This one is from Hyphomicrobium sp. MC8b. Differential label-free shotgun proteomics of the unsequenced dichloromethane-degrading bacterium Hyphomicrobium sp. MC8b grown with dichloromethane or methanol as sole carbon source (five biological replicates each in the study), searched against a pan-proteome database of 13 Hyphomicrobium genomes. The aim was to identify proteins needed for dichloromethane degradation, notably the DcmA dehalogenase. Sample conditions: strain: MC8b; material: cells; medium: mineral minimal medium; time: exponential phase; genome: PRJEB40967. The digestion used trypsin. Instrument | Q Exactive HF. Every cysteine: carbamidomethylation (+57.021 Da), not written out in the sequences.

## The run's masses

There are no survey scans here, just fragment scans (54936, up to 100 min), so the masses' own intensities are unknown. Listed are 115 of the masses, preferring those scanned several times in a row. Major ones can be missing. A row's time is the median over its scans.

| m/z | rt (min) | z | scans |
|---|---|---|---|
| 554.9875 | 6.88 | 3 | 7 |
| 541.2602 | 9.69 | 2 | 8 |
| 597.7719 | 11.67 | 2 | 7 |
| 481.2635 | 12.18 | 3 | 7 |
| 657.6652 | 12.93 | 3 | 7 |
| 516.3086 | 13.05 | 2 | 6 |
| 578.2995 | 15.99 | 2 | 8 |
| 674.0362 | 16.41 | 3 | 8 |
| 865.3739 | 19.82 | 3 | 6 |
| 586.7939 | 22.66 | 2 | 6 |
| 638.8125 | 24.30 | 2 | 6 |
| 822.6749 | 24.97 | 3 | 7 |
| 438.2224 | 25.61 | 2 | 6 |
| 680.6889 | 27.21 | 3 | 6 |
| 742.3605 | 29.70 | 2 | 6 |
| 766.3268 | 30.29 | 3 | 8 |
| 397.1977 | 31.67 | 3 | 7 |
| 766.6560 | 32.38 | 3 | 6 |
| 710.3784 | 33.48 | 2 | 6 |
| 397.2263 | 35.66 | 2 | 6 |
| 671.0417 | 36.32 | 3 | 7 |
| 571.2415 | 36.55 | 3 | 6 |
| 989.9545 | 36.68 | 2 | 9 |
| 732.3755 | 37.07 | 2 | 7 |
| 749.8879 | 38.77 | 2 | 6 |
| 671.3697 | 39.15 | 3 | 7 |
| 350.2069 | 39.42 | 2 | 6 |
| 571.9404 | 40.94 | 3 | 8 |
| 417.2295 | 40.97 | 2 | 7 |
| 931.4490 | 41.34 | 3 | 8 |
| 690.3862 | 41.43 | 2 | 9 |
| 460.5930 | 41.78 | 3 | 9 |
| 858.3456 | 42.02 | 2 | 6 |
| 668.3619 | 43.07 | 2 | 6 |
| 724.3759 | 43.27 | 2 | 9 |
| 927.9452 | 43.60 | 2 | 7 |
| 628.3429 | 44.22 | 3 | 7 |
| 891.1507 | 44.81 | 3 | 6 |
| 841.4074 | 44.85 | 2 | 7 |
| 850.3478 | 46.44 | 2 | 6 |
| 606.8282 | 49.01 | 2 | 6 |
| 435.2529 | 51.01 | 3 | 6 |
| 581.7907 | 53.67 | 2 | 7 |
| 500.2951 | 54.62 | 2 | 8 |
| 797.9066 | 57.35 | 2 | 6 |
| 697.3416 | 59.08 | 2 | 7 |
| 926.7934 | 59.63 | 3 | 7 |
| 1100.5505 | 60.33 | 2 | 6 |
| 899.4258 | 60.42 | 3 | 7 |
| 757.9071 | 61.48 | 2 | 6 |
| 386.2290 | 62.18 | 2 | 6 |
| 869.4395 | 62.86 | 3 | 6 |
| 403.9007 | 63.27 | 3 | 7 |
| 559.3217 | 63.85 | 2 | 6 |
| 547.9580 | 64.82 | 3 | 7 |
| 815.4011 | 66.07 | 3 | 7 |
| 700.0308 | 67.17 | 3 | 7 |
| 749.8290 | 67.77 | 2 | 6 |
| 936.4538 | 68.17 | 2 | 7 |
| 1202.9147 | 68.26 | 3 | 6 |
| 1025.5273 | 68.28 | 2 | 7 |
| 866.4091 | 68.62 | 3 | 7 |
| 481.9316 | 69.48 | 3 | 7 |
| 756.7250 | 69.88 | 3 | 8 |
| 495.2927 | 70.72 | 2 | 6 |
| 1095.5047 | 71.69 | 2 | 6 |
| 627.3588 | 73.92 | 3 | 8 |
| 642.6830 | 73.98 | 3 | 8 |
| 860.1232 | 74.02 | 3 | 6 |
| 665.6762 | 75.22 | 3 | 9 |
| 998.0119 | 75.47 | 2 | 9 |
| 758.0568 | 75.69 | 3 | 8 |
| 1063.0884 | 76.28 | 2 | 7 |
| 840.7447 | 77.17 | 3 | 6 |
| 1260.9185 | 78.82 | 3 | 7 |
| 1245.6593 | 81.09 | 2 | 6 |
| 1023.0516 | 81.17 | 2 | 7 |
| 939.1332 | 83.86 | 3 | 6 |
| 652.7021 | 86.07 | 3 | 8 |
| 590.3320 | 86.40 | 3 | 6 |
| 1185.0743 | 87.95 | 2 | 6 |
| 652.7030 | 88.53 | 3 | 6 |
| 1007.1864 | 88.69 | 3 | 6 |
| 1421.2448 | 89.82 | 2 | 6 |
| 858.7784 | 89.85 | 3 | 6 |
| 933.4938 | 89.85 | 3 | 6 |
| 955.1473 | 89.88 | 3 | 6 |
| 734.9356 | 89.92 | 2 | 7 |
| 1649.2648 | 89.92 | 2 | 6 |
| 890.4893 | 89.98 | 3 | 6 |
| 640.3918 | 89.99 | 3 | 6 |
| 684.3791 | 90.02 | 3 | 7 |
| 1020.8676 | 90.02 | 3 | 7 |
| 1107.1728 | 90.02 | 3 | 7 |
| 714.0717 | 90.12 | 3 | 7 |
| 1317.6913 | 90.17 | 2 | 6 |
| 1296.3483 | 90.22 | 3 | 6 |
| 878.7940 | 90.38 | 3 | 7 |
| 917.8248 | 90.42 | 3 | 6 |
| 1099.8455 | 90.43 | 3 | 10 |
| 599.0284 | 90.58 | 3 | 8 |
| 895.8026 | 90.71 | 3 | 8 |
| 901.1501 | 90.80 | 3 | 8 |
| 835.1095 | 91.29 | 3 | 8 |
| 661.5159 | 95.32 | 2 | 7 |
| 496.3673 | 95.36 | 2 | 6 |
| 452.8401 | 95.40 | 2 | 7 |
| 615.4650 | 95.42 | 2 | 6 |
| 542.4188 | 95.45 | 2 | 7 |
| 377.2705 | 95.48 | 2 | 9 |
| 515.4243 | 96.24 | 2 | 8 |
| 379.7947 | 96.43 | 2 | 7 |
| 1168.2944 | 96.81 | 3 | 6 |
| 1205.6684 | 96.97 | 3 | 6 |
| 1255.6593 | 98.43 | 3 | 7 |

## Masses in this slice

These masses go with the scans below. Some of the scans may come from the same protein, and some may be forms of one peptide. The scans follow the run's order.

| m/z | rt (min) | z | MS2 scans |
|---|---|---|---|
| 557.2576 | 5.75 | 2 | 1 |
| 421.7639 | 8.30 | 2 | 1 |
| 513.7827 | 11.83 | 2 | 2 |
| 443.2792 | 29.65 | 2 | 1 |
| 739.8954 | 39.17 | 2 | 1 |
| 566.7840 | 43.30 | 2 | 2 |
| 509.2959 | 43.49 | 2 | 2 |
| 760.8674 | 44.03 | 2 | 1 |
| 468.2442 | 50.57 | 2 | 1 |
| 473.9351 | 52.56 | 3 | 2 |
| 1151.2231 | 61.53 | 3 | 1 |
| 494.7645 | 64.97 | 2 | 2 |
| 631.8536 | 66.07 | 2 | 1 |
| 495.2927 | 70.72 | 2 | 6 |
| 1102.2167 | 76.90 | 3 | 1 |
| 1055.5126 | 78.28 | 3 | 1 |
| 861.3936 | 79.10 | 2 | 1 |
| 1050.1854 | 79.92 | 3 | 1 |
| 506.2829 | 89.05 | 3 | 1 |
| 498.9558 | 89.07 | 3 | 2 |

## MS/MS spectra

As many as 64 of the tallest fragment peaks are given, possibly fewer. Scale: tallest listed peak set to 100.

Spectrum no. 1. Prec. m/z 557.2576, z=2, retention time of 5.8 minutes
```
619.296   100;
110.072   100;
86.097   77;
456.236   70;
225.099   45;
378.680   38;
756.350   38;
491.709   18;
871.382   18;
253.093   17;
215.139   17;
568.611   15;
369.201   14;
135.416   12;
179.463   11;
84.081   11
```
Likeliest peptide: LEDHYSHGR
Certainty: almost certain
Protein: Cobaltochelatase subunit CobT (SAMN04488557_3144, A0A1I7NS18, Hyphomicrobium facile)
Interpreted peaks: 369.201 (y3), 456.236 (y4), 619.296 (y5), 756.350 (y6), 378.680 (y6++), 871.382 (y7), 491.709 (y8-H2O++), 215.139 (a2), 225.099 (internal SH), 253.093 (internal DH), 86.097 (imm L/I), 110.072 (imm H)

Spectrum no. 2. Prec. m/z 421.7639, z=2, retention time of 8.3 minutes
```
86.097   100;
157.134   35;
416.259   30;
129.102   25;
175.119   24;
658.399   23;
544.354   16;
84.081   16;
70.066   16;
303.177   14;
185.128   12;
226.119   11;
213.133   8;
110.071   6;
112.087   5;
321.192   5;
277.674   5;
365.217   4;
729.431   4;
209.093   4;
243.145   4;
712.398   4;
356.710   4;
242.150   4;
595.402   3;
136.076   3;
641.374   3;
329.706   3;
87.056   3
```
Likeliest peptide: LANKLQR
Certainty: almost certain
Protein: Cobaltochelatase subunit CobT (SAMN04488557_3144, A0A1I7NS18, Hyphomicrobium facile)
Interpreted peaks: 175.119 (y1), 303.177 (y2), 416.259 (y3), 544.354 (y4), 658.399 (y5), 329.706 (y5++), 729.431 (y6), 365.217 (y6++), 185.128 (b2), 641.374 (y5-NH3), 321.192 (y5-NH3++), 712.398 (y6-NH3), 356.710 (y6-NH3++), 157.134 (a2), 242.150 (internal LQ), 243.145 (internal NK), 84.081 (imm K-NH3), 86.097 (imm L/I), 87.056 (imm N), 112.087 (imm R-NH3)

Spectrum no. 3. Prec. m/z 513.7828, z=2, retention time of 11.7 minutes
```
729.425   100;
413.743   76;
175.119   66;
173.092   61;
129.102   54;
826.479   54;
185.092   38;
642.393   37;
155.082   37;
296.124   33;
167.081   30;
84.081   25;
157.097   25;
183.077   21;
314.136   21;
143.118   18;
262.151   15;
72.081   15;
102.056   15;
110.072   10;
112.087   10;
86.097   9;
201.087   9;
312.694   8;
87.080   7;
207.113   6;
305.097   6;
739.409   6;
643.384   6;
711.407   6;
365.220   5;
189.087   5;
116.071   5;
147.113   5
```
Likeliest peptide: EAPSEPLKR
Certainty: more likely than not
Protein: Cobaltochelatase subunit CobT (SAMN04488557_3144, A0A1I7NS18, Hyphomicrobium facile), if the peptide is right
Interpreted peaks: 175.119 (y1), 642.393 (y5), 729.425 (y6), 365.220 (y6++), 826.479 (y7), 413.743 (y7++), 201.087 (b2), 312.694 (y5-H2O++), 183.077 (b2-H2O), 102.056 (a1), 173.092 (a2), 157.097 (internal PS-CO), 167.081 (internal PS-H2O), 185.092 (internal PS), 296.124 (internal PSE-H2O), 314.136 (internal PSE), 84.081 (imm K-NH3), 86.097 (imm L/I), 112.087 (imm R-NH3)

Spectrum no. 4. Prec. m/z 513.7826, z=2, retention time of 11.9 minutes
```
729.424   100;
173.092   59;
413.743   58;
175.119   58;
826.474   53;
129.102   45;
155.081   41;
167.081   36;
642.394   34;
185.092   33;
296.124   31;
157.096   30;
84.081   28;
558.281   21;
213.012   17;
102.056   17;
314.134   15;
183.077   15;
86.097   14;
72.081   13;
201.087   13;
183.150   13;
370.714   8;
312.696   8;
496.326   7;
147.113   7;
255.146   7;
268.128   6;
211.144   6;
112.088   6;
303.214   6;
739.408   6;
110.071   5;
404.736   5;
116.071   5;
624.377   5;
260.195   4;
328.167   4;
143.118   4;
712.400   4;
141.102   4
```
Likeliest peptide: EAPSEPLKR
Certainty: highly likely
Protein: Cobaltochelatase subunit CobT (SAMN04488557_3144, A0A1I7NS18, Hyphomicrobium facile)
Interpreted peaks: 175.119 (y1), 303.214 (y2), 642.394 (y5), 729.424 (y6), 826.474 (y7), 413.743 (y7++), 201.087 (b2), 496.326 (y4-NH3), 624.377 (y5-H2O), 312.696 (y5-H2O++), 712.400 (y6-NH3), 404.736 (y7-H2O++), 183.077 (b2-H2O), 102.056 (a1), 173.092 (a2), 157.096 (internal PS-CO), 167.081 (internal PS-H2O), 183.150 (internal PL-CO), 185.092 (internal PS), 211.144 (internal PL), 296.124 (internal PSE-H2O), 314.134 (internal PSE), 84.081 (imm K-NH3), 86.097 (imm L/I), 112.088 (imm R-NH3)

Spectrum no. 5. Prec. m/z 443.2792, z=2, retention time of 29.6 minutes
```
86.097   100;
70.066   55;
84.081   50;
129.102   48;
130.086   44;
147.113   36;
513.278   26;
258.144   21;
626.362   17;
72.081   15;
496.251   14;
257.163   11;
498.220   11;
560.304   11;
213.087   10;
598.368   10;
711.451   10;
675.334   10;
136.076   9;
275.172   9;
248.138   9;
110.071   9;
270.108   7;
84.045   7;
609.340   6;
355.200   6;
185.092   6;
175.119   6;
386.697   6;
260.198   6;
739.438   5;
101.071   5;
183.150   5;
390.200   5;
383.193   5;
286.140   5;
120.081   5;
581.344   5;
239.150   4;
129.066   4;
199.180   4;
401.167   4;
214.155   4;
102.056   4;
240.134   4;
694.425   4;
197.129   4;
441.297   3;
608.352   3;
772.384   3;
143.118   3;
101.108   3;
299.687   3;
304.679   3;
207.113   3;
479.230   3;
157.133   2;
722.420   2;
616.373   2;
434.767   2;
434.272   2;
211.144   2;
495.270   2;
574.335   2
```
Likeliest peptide: QIRDLLK
Certainty: highly likely
Protein: Cobaltochelatase subunit CobT (SAMN04488557_3144, A0A1I7NS18, Hyphomicrobium facile)
Interpreted peaks: 147.113 (y1), 260.198 (y2), 513.278 (b4), 626.362 (b5), 129.102 (y1-H2O), 130.086 (y1-NH3), 495.270 (b4-H2O), 496.251 (b4-NH3), 248.138 (b4-H2O++), 608.352 (b5-H2O), 609.340 (b5-NH3), 304.679 (b5-H2O++), 722.420 (b6-NH3), 101.071 (a1), 214.155 (a2), 598.368 (a5), 434.272 (prec-H2O++), 434.767 (prec-NH3++), 84.045 (imm Q-NH3), 84.081 (imm K-NH3), 86.097 (imm L/I), 101.108 (imm K)

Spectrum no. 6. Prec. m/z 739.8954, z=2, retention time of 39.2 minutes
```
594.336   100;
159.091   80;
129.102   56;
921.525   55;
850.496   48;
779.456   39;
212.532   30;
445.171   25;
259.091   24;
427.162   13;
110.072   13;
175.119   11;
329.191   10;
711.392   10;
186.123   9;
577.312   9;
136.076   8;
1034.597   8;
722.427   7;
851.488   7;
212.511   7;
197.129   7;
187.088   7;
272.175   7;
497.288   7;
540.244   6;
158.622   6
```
Likeliest peptide: EEWLAAGKPPAPGR
Certainty: highly likely
Protein: a variant or close relative of Cobaltochelatase subunit CobT (SAMN04488557_3144, A0A1I7NS18, Hyphomicrobium facile)
Interpreted peaks: 175.119 (y1), 329.191 (y3), 497.288 (y5), 594.336 (y6), 722.427 (y7), 779.456 (y8), 850.496 (y9), 921.525 (y10), 1034.597 (y11), 259.091 (b2), 445.171 (b3), 577.312 (y6-NH3), 427.162 (b3-H2O), 540.244 (b4-H2O), 186.123 (internal GK), 159.091 (imm W)

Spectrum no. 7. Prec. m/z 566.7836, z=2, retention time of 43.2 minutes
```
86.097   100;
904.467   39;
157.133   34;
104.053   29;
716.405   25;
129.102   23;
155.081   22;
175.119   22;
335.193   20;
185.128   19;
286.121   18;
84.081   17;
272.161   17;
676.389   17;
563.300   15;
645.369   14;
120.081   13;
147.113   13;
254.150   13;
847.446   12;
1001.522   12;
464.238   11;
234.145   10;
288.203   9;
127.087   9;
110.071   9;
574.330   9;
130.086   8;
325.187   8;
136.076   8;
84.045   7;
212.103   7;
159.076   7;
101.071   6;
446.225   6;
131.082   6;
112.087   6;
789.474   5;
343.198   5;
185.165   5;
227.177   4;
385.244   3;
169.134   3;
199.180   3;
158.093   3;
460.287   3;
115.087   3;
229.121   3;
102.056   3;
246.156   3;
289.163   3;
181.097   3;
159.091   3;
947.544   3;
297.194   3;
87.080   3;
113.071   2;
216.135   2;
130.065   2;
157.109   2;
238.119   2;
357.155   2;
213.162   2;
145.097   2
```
Likeliest peptide: MPGMAANLTAR
Certainty: almost certain
Protein: Cobaltochelatase subunit CobT (SAMN04488557_3144, A0A1I7NS18, Hyphomicrobium facile)
Interpreted peaks: 175.119 (y1), 246.156 (y2), 460.287 (y4), 574.330 (y5), 645.369 (y6), 716.405 (y7), 847.446 (y8), 904.467 (y9), 1001.522 (y10), 286.121 (b3), 157.109 (y1-H2O), 158.093 (y1-NH3), 127.087 (internal PG-CO), 155.081 (internal PG), 86.097 (imm L/I), 104.053 (imm M), 112.087 (imm R-NH3)

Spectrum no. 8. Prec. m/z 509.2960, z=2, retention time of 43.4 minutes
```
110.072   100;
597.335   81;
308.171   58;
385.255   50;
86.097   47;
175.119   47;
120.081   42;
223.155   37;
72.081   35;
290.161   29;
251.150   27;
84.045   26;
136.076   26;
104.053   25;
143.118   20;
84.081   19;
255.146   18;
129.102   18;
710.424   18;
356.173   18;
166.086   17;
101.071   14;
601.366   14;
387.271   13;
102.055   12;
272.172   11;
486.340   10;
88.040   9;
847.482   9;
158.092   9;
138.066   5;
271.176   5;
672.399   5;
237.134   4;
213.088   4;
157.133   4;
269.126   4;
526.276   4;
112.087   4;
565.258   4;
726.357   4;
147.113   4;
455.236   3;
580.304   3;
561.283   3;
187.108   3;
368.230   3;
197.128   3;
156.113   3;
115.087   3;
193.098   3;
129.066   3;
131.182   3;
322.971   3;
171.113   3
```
Likeliest peptide: AVHIPDLPR
Certainty: almost certain
Protein: Cobaltochelatase subunit CobT (SAMN04488557_3144, A0A1I7NS18, Hyphomicrobium facile)
Interpreted peaks: 175.119 (y1), 272.172 (y2), 385.255 (y3), 597.335 (y5), 710.424 (y6), 847.482 (y7), 171.113 (b2), 308.171 (b3), 158.092 (y1-NH3), 255.146 (y2-NH3), 368.230 (y3-NH3), 580.304 (y5-NH3), 290.161 (b3-H2O), 143.118 (a2), 213.088 (internal PD), 223.155 (internal HI-CO), 237.134 (internal VH), 251.150 (internal HI), 72.081 (imm V), 86.097 (imm L/I), 88.040 (imm D), 110.072 (imm H), 112.087 (imm R-NH3)

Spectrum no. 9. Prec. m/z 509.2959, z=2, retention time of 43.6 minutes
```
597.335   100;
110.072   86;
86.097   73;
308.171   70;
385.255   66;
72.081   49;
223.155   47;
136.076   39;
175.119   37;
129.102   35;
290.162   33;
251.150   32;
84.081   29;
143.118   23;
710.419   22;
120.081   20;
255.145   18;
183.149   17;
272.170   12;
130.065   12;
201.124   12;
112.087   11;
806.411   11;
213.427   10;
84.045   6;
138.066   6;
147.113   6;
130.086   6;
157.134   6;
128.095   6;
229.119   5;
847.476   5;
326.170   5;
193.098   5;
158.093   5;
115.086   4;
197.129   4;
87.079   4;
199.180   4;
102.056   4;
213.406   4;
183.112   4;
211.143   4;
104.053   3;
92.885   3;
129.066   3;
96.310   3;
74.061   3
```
Same precursor as scan 8 and at about the same time. The peaks in common include that scan's b3, y1, y2, y3, y5, y6 and y7.
Likeliest peptide: AVHIPDLPR
Certainty: almost certain
Protein: Cobaltochelatase subunit CobT (SAMN04488557_3144, A0A1I7NS18, Hyphomicrobium facile)
Interpreted peaks: 175.119 (y1), 272.170 (y2), 385.255 (y3), 597.335 (y5), 710.419 (y6), 847.476 (y7), 308.171 (b3), 158.093 (y1-NH3), 255.145 (y2-NH3), 290.162 (b3-H2O), 143.118 (a2), 183.149 (internal IP-CO), 201.124 (internal DL-CO), 211.143 (internal IP), 223.155 (internal HI-CO), 229.119 (internal DL), 251.150 (internal HI), 326.170 (internal IPD), 72.081 (imm V), 86.097 (imm L/I), 110.072 (imm H), 112.087 (imm R-NH3)

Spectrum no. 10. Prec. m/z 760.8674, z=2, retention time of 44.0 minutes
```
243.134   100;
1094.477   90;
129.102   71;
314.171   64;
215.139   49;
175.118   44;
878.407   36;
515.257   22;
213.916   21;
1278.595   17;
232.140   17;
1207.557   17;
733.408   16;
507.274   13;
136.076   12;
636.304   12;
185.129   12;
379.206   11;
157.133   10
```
Likeliest peptide: LEALSENQEQFGR
Certainty: almost certain
Protein: Cobaltochelatase subunit CobT (SAMN04488557_3144, A0A1I7NS18, Hyphomicrobium facile)
Interpreted peaks: 175.118 (y1), 232.140 (y2), 379.206 (y3), 507.274 (y4), 636.304 (y5), 878.407 (y7), 1094.477 (y9), 1207.557 (y10), 1278.595 (y11), 243.134 (b2), 314.171 (b3), 215.139 (a2), 157.133 (internal AL-CO), 185.129 (internal AL)

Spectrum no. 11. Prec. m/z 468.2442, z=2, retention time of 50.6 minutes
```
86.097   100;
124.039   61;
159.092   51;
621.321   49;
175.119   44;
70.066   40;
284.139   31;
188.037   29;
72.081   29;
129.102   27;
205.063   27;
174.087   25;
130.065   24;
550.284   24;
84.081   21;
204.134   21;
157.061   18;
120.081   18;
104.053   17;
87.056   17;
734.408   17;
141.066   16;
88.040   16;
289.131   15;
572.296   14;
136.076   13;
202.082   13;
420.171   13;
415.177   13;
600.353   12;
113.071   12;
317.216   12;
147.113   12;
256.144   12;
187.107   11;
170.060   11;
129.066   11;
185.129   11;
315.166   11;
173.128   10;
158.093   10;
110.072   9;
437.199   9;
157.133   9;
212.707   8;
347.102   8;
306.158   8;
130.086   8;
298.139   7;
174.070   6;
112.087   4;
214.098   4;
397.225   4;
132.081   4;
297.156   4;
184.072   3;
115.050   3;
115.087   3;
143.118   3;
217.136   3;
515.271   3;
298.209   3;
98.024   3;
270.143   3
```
Likeliest peptide: NSLALMMR
Certainty: almost certain
Protein: a variant or close relative of Cobaltochelatase subunit CobT (SAMN04488557_3144, A0A1I7NS18, Hyphomicrobium facile)
Interpreted peaks: 175.119 (y1), 306.158 (y2), 437.199 (y3), 550.284 (y4), 621.321 (y5), 734.408 (y6), 202.082 (b2), 315.166 (b3), 158.093 (y1-NH3), 289.131 (y2-NH3), 420.171 (y3-NH3), 184.072 (b2-H2O), 297.156 (b3-H2O), 298.139 (b3-NH3), 87.056 (a1), 174.087 (a2), 86.097 (imm L/I), 104.053 (imm M), 112.087 (imm R-NH3)

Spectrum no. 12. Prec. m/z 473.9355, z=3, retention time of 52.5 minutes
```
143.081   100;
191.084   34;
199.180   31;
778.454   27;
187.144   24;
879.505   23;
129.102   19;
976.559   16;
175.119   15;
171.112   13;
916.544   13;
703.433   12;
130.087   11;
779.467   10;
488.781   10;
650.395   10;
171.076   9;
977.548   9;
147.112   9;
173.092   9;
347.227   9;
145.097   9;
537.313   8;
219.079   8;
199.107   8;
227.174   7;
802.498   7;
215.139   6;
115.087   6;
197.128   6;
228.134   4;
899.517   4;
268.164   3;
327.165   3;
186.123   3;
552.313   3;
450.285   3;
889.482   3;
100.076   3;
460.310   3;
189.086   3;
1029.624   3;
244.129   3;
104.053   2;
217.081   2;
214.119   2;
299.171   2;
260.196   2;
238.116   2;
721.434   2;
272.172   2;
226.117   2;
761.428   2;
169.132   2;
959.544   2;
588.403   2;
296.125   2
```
Likeliest peptide: IITDPTGALSFKR at M+1
Certainty: highly likely
Protein: Cobaltochelatase subunit CobT (SAMN04488557_3144, A0A1I7NS18, Hyphomicrobium facile)
Interpreted peaks: 175.119 (y1), 450.285 (y3), 537.313 (y4), 650.395 (y5), 721.434 (y6), 778.454 (y7), 879.505 (y8), 976.559 (y9), 488.781 (y9++), 227.174 (b2), 703.433 (y6-H2O), 761.428 (y7-NH3), 199.180 (a2), 327.165 (internal PTGA)

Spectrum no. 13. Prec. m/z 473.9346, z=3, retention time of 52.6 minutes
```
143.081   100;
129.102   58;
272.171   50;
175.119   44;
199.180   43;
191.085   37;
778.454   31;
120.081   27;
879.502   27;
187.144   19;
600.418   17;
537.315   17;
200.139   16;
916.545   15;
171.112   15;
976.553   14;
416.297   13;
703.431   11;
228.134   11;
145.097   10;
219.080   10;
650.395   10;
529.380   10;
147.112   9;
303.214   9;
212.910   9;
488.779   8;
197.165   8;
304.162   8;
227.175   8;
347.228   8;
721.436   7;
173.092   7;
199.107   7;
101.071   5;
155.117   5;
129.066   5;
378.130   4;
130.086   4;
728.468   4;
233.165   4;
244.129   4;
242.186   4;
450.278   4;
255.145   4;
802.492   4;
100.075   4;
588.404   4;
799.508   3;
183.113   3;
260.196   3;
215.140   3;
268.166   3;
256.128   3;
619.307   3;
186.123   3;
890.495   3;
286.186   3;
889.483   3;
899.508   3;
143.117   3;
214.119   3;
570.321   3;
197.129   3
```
Likeliest peptide: IITDPTGALSFKR at M+1
Certainty: highly likely
Protein: Cobaltochelatase subunit CobT (SAMN04488557_3144, A0A1I7NS18, Hyphomicrobium facile)
Interpreted peaks: 175.119 (y1), 303.214 (y2), 450.278 (y3), 537.315 (y4), 650.395 (y5), 721.436 (y6), 778.454 (y7), 879.502 (y8), 976.553 (y9), 488.779 (y9++), 227.175 (b2), 286.186 (y2-NH3), 703.431 (y6-H2O), 199.180 (a2), 256.128 (internal PTG), 120.081 (imm F)

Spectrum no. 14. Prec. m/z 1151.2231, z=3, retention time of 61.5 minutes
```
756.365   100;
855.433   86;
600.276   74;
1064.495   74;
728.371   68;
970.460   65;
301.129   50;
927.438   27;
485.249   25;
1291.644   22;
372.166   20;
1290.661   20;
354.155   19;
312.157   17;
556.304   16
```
Likeliest peptide: LVDEDPSLTLEHN[Deamidated]ADMHQILLHGQGEMHLR at M+2
Certainty: about even
Could also be: LVDEDPSLTLEHNADMHQ[Deamidated]ILLHGQGEMHLR at M+2, less likely; LVDEDPSLTLEHNADMHQILLHGQGEMHLR at M+3, less likely
A deamidated peptide is hard to tell from a heavier isotope of the unmodified one.
Interpreted peaks, assuming the first: 927.438 (y8), 1064.495 (y9), 1290.661 (y11), 970.460 (b9)

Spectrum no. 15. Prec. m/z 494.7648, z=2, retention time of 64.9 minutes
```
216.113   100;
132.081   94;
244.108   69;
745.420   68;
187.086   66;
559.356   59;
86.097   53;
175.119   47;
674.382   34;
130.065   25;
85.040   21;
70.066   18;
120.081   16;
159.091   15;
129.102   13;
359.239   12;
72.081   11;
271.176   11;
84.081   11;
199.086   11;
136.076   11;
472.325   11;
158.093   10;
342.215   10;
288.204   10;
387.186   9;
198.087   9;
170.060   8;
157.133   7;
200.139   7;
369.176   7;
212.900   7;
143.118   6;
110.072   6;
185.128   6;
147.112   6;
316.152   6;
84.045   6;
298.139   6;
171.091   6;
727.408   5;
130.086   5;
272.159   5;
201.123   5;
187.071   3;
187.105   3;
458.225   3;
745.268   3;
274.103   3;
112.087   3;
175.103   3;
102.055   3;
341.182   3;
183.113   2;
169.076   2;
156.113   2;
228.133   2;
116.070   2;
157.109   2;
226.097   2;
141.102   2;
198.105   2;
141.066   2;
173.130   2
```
Likeliest peptide: GWADSLALR
Certainty: almost certain
Protein: Cobaltochelatase subunit CobT (SAMN04488557_3144, A0A1I7NS18, Hyphomicrobium facile)
Interpreted peaks: 175.119 (y1), 288.204 (y2), 359.239 (y3), 472.325 (y4), 559.356 (y5), 674.382 (y6), 745.420 (y7), 244.108 (b2), 157.109 (y1-H2O), 158.093 (y1-NH3), 271.176 (y2-NH3), 342.215 (y3-NH3), 727.408 (y7-H2O), 226.097 (b2-H2O), 216.113 (a2), 157.133 (internal LA-CO), 173.130 (internal SL-CO), 183.113 (internal SL-H2O), 185.128 (internal LA), 187.071 (internal AD), 201.123 (internal SL), 272.159 (internal SLA), 274.103 (internal ADS), 298.139 (internal DSL-H2O), 316.152 (internal DSL), 387.186 (internal ADSL), 86.097 (imm L/I), 112.087 (imm R-NH3), 159.091 (imm W)

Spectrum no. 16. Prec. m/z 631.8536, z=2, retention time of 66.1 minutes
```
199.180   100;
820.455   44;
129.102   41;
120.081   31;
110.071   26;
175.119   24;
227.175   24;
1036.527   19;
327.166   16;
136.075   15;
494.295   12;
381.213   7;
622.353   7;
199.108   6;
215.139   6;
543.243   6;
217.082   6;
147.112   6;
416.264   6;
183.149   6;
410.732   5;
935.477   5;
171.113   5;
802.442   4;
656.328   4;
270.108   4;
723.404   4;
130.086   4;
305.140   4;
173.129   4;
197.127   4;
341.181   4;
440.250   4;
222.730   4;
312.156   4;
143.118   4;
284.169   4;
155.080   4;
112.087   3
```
Likeliest peptide: IITDPTGALSFK
Certainty: almost certain
Protein: Cobaltochelatase subunit CobT (SAMN04488557_3144, A0A1I7NS18, Hyphomicrobium facile)
Interpreted peaks: 147.112 (y1), 381.213 (y3), 494.295 (y4), 622.353 (y6), 723.404 (y7), 820.455 (y8), 410.732 (y8++), 935.477 (y9), 1036.527 (y10), 227.175 (b2), 129.102 (y1-H2O), 130.086 (y1-NH3), 802.442 (y8-H2O), 199.180 (a2), 171.113 (internal PT-CO), 197.127 (internal IT-H2O), 199.108 (internal PT), 215.139 (internal IT), 217.082 (internal TD), 327.166 (internal PTGA), 440.250 (internal PTGAL), 120.081 (imm F)

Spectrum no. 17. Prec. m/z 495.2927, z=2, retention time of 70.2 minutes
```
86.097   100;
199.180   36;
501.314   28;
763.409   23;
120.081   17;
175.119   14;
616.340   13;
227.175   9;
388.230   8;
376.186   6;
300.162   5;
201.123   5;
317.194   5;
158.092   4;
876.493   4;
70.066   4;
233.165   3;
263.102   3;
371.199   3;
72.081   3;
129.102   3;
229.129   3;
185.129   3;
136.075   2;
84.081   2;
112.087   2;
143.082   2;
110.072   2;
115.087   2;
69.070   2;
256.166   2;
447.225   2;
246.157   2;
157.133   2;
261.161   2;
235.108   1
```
Likeliest peptide: ILFDLAAAR
Certainty: almost certain
Interpreted peaks: 175.119 (y1), 246.157 (y2), 317.194 (y3), 388.230 (y4), 501.314 (y5), 616.340 (y6), 763.409 (y7), 876.493 (y8), 227.175 (b2), 158.092 (y1-NH3), 229.129 (y2-NH3), 300.162 (y3-NH3), 371.199 (y4-NH3), 199.180 (a2), 115.087 (internal AA-CO), 143.082 (internal AA), 157.133 (internal LA-CO), 185.129 (internal LA), 233.165 (internal LF-CO), 235.108 (internal FD-CO), 256.166 (internal LAA), 261.161 (internal LF), 263.102 (internal FD), 376.186 (internal LFD), 447.225 (internal FDLA), 86.097 (imm L/I), 112.087 (imm R-NH3), 120.081 (imm F)

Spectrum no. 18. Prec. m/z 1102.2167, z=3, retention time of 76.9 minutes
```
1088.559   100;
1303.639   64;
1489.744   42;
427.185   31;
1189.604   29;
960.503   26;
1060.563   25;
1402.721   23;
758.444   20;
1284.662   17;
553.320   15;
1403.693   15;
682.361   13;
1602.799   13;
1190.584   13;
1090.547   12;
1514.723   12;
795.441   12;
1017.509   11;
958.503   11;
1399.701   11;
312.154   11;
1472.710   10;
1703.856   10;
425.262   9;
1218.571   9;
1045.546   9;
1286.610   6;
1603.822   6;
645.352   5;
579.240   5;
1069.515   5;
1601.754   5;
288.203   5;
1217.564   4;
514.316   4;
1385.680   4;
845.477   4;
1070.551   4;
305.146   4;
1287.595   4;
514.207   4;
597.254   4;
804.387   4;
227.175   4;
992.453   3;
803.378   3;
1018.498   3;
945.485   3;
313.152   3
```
Likeliest peptide: RILMMISDGAPVDDSTLSVNSGSYLEQHLR
Certainty: almost certain
Protein: a variant or close relative of Cobaltochelatase subunit CobT (SAMN04488557_3144, A0A1I7NS18, Hyphomicrobium facile)
Interpreted peaks: 288.203 (y2), 425.262 (y3), 553.320 (y4), 682.361 (y5), 795.441 (y6), 958.503 (y7), 1045.546 (y8), 1189.604 (y10), 1303.639 (y11), 1402.721 (y12), 1489.744 (y13), 1602.799 (y14), 1703.856 (y15), 514.316 (b4), 645.352 (b5), 758.444 (b6), 845.477 (b7), 960.503 (b8), 1017.509 (b9), 1088.559 (b10), 1284.662 (b12), 1399.701 (b13), 1514.723 (b14), 1601.754 (b15), 1286.610 (y11-NH3), 1385.680 (y12-NH3), 1472.710 (y13-NH3), 1070.551 (b10-H2O), 1060.563 (a10), 227.175 (internal IL), 312.154 (internal PVD), 427.185 (internal PVDD)

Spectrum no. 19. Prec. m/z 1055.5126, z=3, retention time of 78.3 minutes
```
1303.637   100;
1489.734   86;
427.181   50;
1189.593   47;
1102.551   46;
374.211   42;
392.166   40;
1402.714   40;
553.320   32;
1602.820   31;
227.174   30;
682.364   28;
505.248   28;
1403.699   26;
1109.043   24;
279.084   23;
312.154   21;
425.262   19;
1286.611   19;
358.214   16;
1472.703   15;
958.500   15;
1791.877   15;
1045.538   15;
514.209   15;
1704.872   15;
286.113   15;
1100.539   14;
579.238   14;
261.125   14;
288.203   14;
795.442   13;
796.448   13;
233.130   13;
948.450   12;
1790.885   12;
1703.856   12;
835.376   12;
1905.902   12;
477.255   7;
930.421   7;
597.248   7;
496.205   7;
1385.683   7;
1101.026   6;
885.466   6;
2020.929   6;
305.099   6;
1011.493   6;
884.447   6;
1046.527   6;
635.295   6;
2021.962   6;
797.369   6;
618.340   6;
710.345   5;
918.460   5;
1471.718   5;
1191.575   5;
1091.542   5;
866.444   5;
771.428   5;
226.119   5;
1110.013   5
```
Relative to scan 18, the neutral mass is about 140.11 Da lighter. Shared peaks include that scan's y7, y8, y10, y11, y12, y13, y14 and y15. Moved by the same mass: scan 18's b4 to 374.211 (b3 here), b5 to 505.248 (b4 here), b6 to 618.340 (b5 here), b10 to 948.450 (b9 here).
Likeliest peptide: ILM[Oxidation]MISDGAPVDDSTLSVNSGSYLEQHLR
Certainty: about even
Could also be: ILMM[Oxidation]ISDGAPVDDSTLSVNSGSYLEQHLR, about even
Too few site-determining ions to place the modification firmly.
Protein: a variant or close relative of Cobaltochelatase subunit CobT (SAMN04488557_3144, A0A1I7NS18, Hyphomicrobium facile)
Interpreted peaks, assuming the first: 288.203 (y2), 425.262 (y3), 553.320 (y4), 682.364 (y5), 795.442 (y6), 958.500 (y7), 1045.538 (y8), 1102.551 (y9), 1189.593 (y10), 1303.637 (y11), 1402.714 (y12), 1489.734 (y13), 1602.820 (y14), 1703.856 (y15), 1790.885 (y16), 1905.902 (y17), 2020.929 (y18), 1109.043 (y20++), 227.174 (b2), 374.211 (b3), 505.248 (b4), 618.340 (b5), 948.450 (b9), 1286.611 (y11-NH3), 1385.683 (y12-NH3), 1471.718 (y13-H2O), 1472.703 (y13-NH3), 1100.539 (y20-NH3++), 884.447 (b9-CH4SO), 477.255 (a4), 226.119 (internal GAP), 233.130 (internal LM[Oxidation]-CO), 261.125 (internal LM[Oxidation]), 279.084 (internal M[Oxidation]M), 312.154 (internal PVD), 392.166 (internal LM[Oxidation]M), 427.181 (internal PVDD), 514.209 (internal PVDDS), 796.448 (y6 isotope), 1704.872 (y15 isotope), 1791.877 (y16 isotope)

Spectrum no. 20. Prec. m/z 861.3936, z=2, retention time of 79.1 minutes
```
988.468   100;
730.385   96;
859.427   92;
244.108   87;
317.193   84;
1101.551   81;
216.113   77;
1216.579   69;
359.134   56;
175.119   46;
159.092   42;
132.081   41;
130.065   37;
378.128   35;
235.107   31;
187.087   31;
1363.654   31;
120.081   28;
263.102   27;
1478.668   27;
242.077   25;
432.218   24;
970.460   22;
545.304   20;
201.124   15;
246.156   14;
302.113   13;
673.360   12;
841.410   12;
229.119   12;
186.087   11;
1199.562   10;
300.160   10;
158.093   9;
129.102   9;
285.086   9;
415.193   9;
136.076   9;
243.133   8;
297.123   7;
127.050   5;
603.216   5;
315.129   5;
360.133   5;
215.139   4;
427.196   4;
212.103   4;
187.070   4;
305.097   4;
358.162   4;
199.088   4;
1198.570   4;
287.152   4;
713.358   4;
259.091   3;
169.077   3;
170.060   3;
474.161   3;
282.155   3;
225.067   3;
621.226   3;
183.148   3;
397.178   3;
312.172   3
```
Likeliest peptide: GWDFDLEEGQLDAAR
Certainty: almost certain
Protein: Cobaltochelatase subunit CobT (SAMN04488557_3144, A0A1I7NS18, Hyphomicrobium facile)
Interpreted peaks: 175.119 (y1), 246.156 (y2), 317.193 (y3), 432.218 (y4), 545.304 (y5), 673.360 (y6), 730.385 (y7), 859.427 (y8), 988.468 (y9), 1101.551 (y10), 1216.579 (y11), 1363.654 (y12), 1478.668 (y13), 244.108 (b2), 359.134 (b3), 621.226 (b5), 158.093 (y1-NH3), 415.193 (y4-NH3), 713.358 (y7-NH3), 841.410 (y8-H2O), 970.460 (y9-H2O), 1198.570 (y11-H2O), 1199.562 (y11-NH3), 603.216 (b5-H2O), 216.113 (a2), 186.087 (internal GQ), 187.070 (internal EG), 201.124 (internal DL-CO), 215.139 (internal LE-CO), 229.119 (internal DL), 235.107 (internal DF-CO), 243.133 (internal LE), 259.091 (internal EE), 263.102 (internal DF), 302.113 (internal WD), 315.129 (internal EGQ), 358.162 (internal DLE), 378.128 (internal DFD), 120.081 (imm F), 159.092 (imm W)

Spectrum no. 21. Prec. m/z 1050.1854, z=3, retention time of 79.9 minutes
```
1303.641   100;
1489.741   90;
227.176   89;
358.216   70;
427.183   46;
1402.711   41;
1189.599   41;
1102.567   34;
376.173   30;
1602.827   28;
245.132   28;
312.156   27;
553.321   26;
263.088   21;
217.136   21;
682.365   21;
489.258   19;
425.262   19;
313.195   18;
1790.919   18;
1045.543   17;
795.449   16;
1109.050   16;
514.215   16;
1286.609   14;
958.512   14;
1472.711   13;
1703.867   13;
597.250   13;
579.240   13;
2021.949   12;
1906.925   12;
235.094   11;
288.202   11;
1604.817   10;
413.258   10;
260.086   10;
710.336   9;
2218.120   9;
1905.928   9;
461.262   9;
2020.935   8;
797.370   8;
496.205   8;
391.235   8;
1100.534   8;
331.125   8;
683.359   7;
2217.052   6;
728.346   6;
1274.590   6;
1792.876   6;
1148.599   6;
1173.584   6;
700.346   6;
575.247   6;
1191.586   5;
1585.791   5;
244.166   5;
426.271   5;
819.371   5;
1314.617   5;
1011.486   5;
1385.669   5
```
Compared with scan 18, the neutral mass is about 156.09 Da lighter. The peaks in common include scan 18's y7, y8, y10, y11, y12, y13, y14 and y15. Moved by the same mass: scan 18's b4 to 358.216 (b3 here), b5 to 489.258 (b4 here).
Likeliest peptide: ILMMISDGAPVDDSTLSVNSGSYLEQHLR
Certainty: almost certain
Protein: a variant or close relative of Cobaltochelatase subunit CobT (SAMN04488557_3144, A0A1I7NS18, Hyphomicrobium facile)
Interpreted peaks: 288.202 (y2), 425.262 (y3), 553.321 (y4), 682.365 (y5), 795.449 (y6), 958.512 (y7), 1045.543 (y8), 1102.567 (y9), 1189.599 (y10), 1303.641 (y11), 1402.711 (y12), 1489.741 (y13), 1602.827 (y14), 1703.867 (y15), 1790.919 (y16), 1905.928 (y17), 1109.050 (y20++), 227.176 (b2), 358.216 (b3), 489.258 (b4), 1286.609 (y11-NH3), 1472.711 (y13-NH3), 1585.791 (y14-NH3), 1100.534 (y20-NH3++), 461.262 (a4), 217.136 (internal LM-CO), 235.094 (internal MM-CO), 245.132 (internal LM), 260.086 (internal SDG), 263.088 (internal MM), 312.156 (internal PVD), 331.125 (internal SDGA), 376.173 (internal LMM), 427.183 (internal PVDD), 514.215 (internal PVDDS), 1906.925 (y17 isotope)

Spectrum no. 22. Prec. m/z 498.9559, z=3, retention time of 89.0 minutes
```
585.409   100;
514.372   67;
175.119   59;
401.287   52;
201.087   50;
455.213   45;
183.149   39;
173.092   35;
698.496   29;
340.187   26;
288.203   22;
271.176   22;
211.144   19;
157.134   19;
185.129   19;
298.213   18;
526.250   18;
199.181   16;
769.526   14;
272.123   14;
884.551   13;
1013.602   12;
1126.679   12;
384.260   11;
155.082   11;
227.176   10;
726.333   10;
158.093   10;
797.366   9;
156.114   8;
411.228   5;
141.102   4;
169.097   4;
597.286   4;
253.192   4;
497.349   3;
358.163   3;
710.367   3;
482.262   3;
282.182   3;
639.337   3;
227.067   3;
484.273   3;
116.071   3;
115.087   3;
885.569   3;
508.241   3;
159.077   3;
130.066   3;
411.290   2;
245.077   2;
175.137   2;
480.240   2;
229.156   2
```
Likeliest peptide: AEAPLEDALALLIR
Certainty: almost certain
Protein: Cobaltochelatase subunit CobT (SAMN04488557_3144, A0A1I7NS18, Hyphomicrobium facile)
Interpreted peaks: 175.119 (y1), 288.203 (y2), 401.287 (y3), 514.372 (y4), 585.409 (y5), 698.496 (y6), 769.526 (y7), 884.551 (y8), 1013.602 (y9), 1126.679 (y10), 201.087 (b2), 272.123 (b3), 482.262 (b5), 726.333 (b7), 797.366 (b8), 158.093 (y1-NH3), 271.176 (y2-NH3), 384.260 (y3-NH3), 497.349 (y4-NH3), 173.092 (a2), 141.102 (internal AP-CO), 157.134 (internal AL-CO), 169.097 (internal AP), 183.149 (internal PL-CO), 185.129 (internal AL), 199.181 (internal LL-CO), 211.144 (internal PL), 227.067 (internal ED-H2O), 227.176 (internal LL), 245.077 (internal ED), 282.182 (internal APL), 298.213 (internal LAL), 340.187 (internal PLE), 358.163 (internal LED), 455.213 (internal PLED), 526.250 (internal PLEDA), 639.337 (internal PLEDAL)

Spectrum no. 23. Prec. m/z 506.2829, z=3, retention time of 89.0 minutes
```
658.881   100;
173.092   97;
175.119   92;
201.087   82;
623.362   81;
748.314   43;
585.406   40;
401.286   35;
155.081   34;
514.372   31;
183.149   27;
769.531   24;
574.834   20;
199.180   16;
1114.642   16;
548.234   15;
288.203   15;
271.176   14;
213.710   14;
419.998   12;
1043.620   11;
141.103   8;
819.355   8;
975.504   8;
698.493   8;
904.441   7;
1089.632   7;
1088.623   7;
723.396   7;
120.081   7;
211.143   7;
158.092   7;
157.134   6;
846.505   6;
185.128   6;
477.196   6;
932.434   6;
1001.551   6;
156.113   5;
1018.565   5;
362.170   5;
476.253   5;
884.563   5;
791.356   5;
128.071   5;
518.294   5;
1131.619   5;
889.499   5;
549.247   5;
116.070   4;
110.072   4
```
Against scan 22, this peptide measures about 21.98 Da heavier. The peaks in common include that scan's y1, y2, y3, y4, y5, y6, y7 and y8. Moved by the same mass: that scan's b7 to 748.314, b8 to 819.355.
Likeliest peptide: AEAPLEDALALLIR with a sodium ion in place of a proton (+21.982 Da) (unlocalised)
Certainty: highly likely
Protein: Cobaltochelatase subunit CobT (SAMN04488557_3144, A0A1I7NS18, Hyphomicrobium facile)
Interpreted peaks: 175.119 (y1), 288.203 (y2), 401.286 (y3), 514.372 (y4), 585.406 (y5), 698.493 (y6), 769.531 (y7), 884.563 (y8), 518.294 (y9++), 574.834 (y10++), 623.362 (y11++), 658.881 (y12++), 723.396 (y13++), 201.087 (b2), 748.314 (b7), 819.355 (b8), 932.434 (b9), 158.092 (y1-NH3), 271.176 (y2-NH3), 1018.565 (y9-NH3), 173.092 (a2), 791.356 (a8), 904.441 (a9), 157.134 (internal AL-CO), 183.149 (internal PL-CO), 185.128 (internal AL), 211.143 (internal PL), 362.170 (internal PLE[Cation:Na]), 477.196 (internal PLE[Cation:Na]D), 548.234 (internal PLE[Cation:Na]DA)

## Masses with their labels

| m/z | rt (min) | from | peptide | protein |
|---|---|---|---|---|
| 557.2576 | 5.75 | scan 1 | LEDHYSHGR | Cobaltochelatase subunit CobT (A0A1I7NS18) |
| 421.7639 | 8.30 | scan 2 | LANKLQR | Cobaltochelatase subunit CobT (A0A1I7NS18) |
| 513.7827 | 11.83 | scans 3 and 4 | EAPSEPLKR | Cobaltochelatase subunit CobT (A0A1I7NS18) |
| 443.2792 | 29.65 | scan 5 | QIRDLLK | Cobaltochelatase subunit CobT (A0A1I7NS18) |
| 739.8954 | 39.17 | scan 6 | EEWLAAGKPPAPGR | a variant or close relative of Cobaltochelatase subunit CobT (A0A1I7NS18) |
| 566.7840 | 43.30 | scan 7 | MPGMAANLTAR | Cobaltochelatase subunit CobT (A0A1I7NS18) |
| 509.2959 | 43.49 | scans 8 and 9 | AVHIPDLPR | Cobaltochelatase subunit CobT (A0A1I7NS18) |
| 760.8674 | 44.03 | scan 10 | LEALSENQEQFGR | Cobaltochelatase subunit CobT (A0A1I7NS18) |
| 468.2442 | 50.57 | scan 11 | NSLALMMR | a variant or close relative of Cobaltochelatase subunit CobT (A0A1I7NS18) |
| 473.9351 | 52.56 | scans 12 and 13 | IITDPTGALSFKR at M+1 | Cobaltochelatase subunit CobT (A0A1I7NS18) |
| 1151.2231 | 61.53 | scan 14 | LVDEDPSLTLEHN[Deamidated]ADMHQILLHGQGEMHLR at M+2 (only a guess) | - |
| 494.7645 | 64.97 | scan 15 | GWADSLALR | Cobaltochelatase subunit CobT (A0A1I7NS18) |
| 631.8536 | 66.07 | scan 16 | IITDPTGALSFK | Cobaltochelatase subunit CobT (A0A1I7NS18) |
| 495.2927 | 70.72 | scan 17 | ILFDLAAAR | - |
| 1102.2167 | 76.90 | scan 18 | RILMMISDGAPVDDSTLSVNSGSYLEQHLR | a variant or close relative of Cobaltochelatase subunit CobT (A0A1I7NS18) |
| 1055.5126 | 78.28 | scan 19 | ILM[Oxidation]MISDGAPVDDSTLSVNSGSYLEQHLR (site uncertain) | a variant or close relative of Cobaltochelatase subunit CobT (A0A1I7NS18) |
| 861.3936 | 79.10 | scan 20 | GWDFDLEEGQLDAAR | Cobaltochelatase subunit CobT (A0A1I7NS18) |
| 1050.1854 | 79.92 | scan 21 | ILMMISDGAPVDDSTLSVNSGSYLEQHLR | a variant or close relative of Cobaltochelatase subunit CobT (A0A1I7NS18) |
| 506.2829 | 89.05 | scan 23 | AEAPLEDALALLIR with a sodium ion in place of a proton (+21.982 Da) (unlocalised) | Cobaltochelatase subunit CobT (A0A1I7NS18) |
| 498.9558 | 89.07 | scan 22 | AEAPLEDALALLIR | Cobaltochelatase subunit CobT (A0A1I7NS18) |

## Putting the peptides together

- Scans 1, 2, 4, 5, 6, 7, 8, 9, 10, 11, 12, 13, 15, 16, 18, 19, 20, 21, 22 and 23: 16 peptides of Cobaltochelatase subunit CobT (SAMN04488557_3144, A0A1I7NS18, Hyphomicrobium facile) or of its close relatives. Scan 3 may belong here too.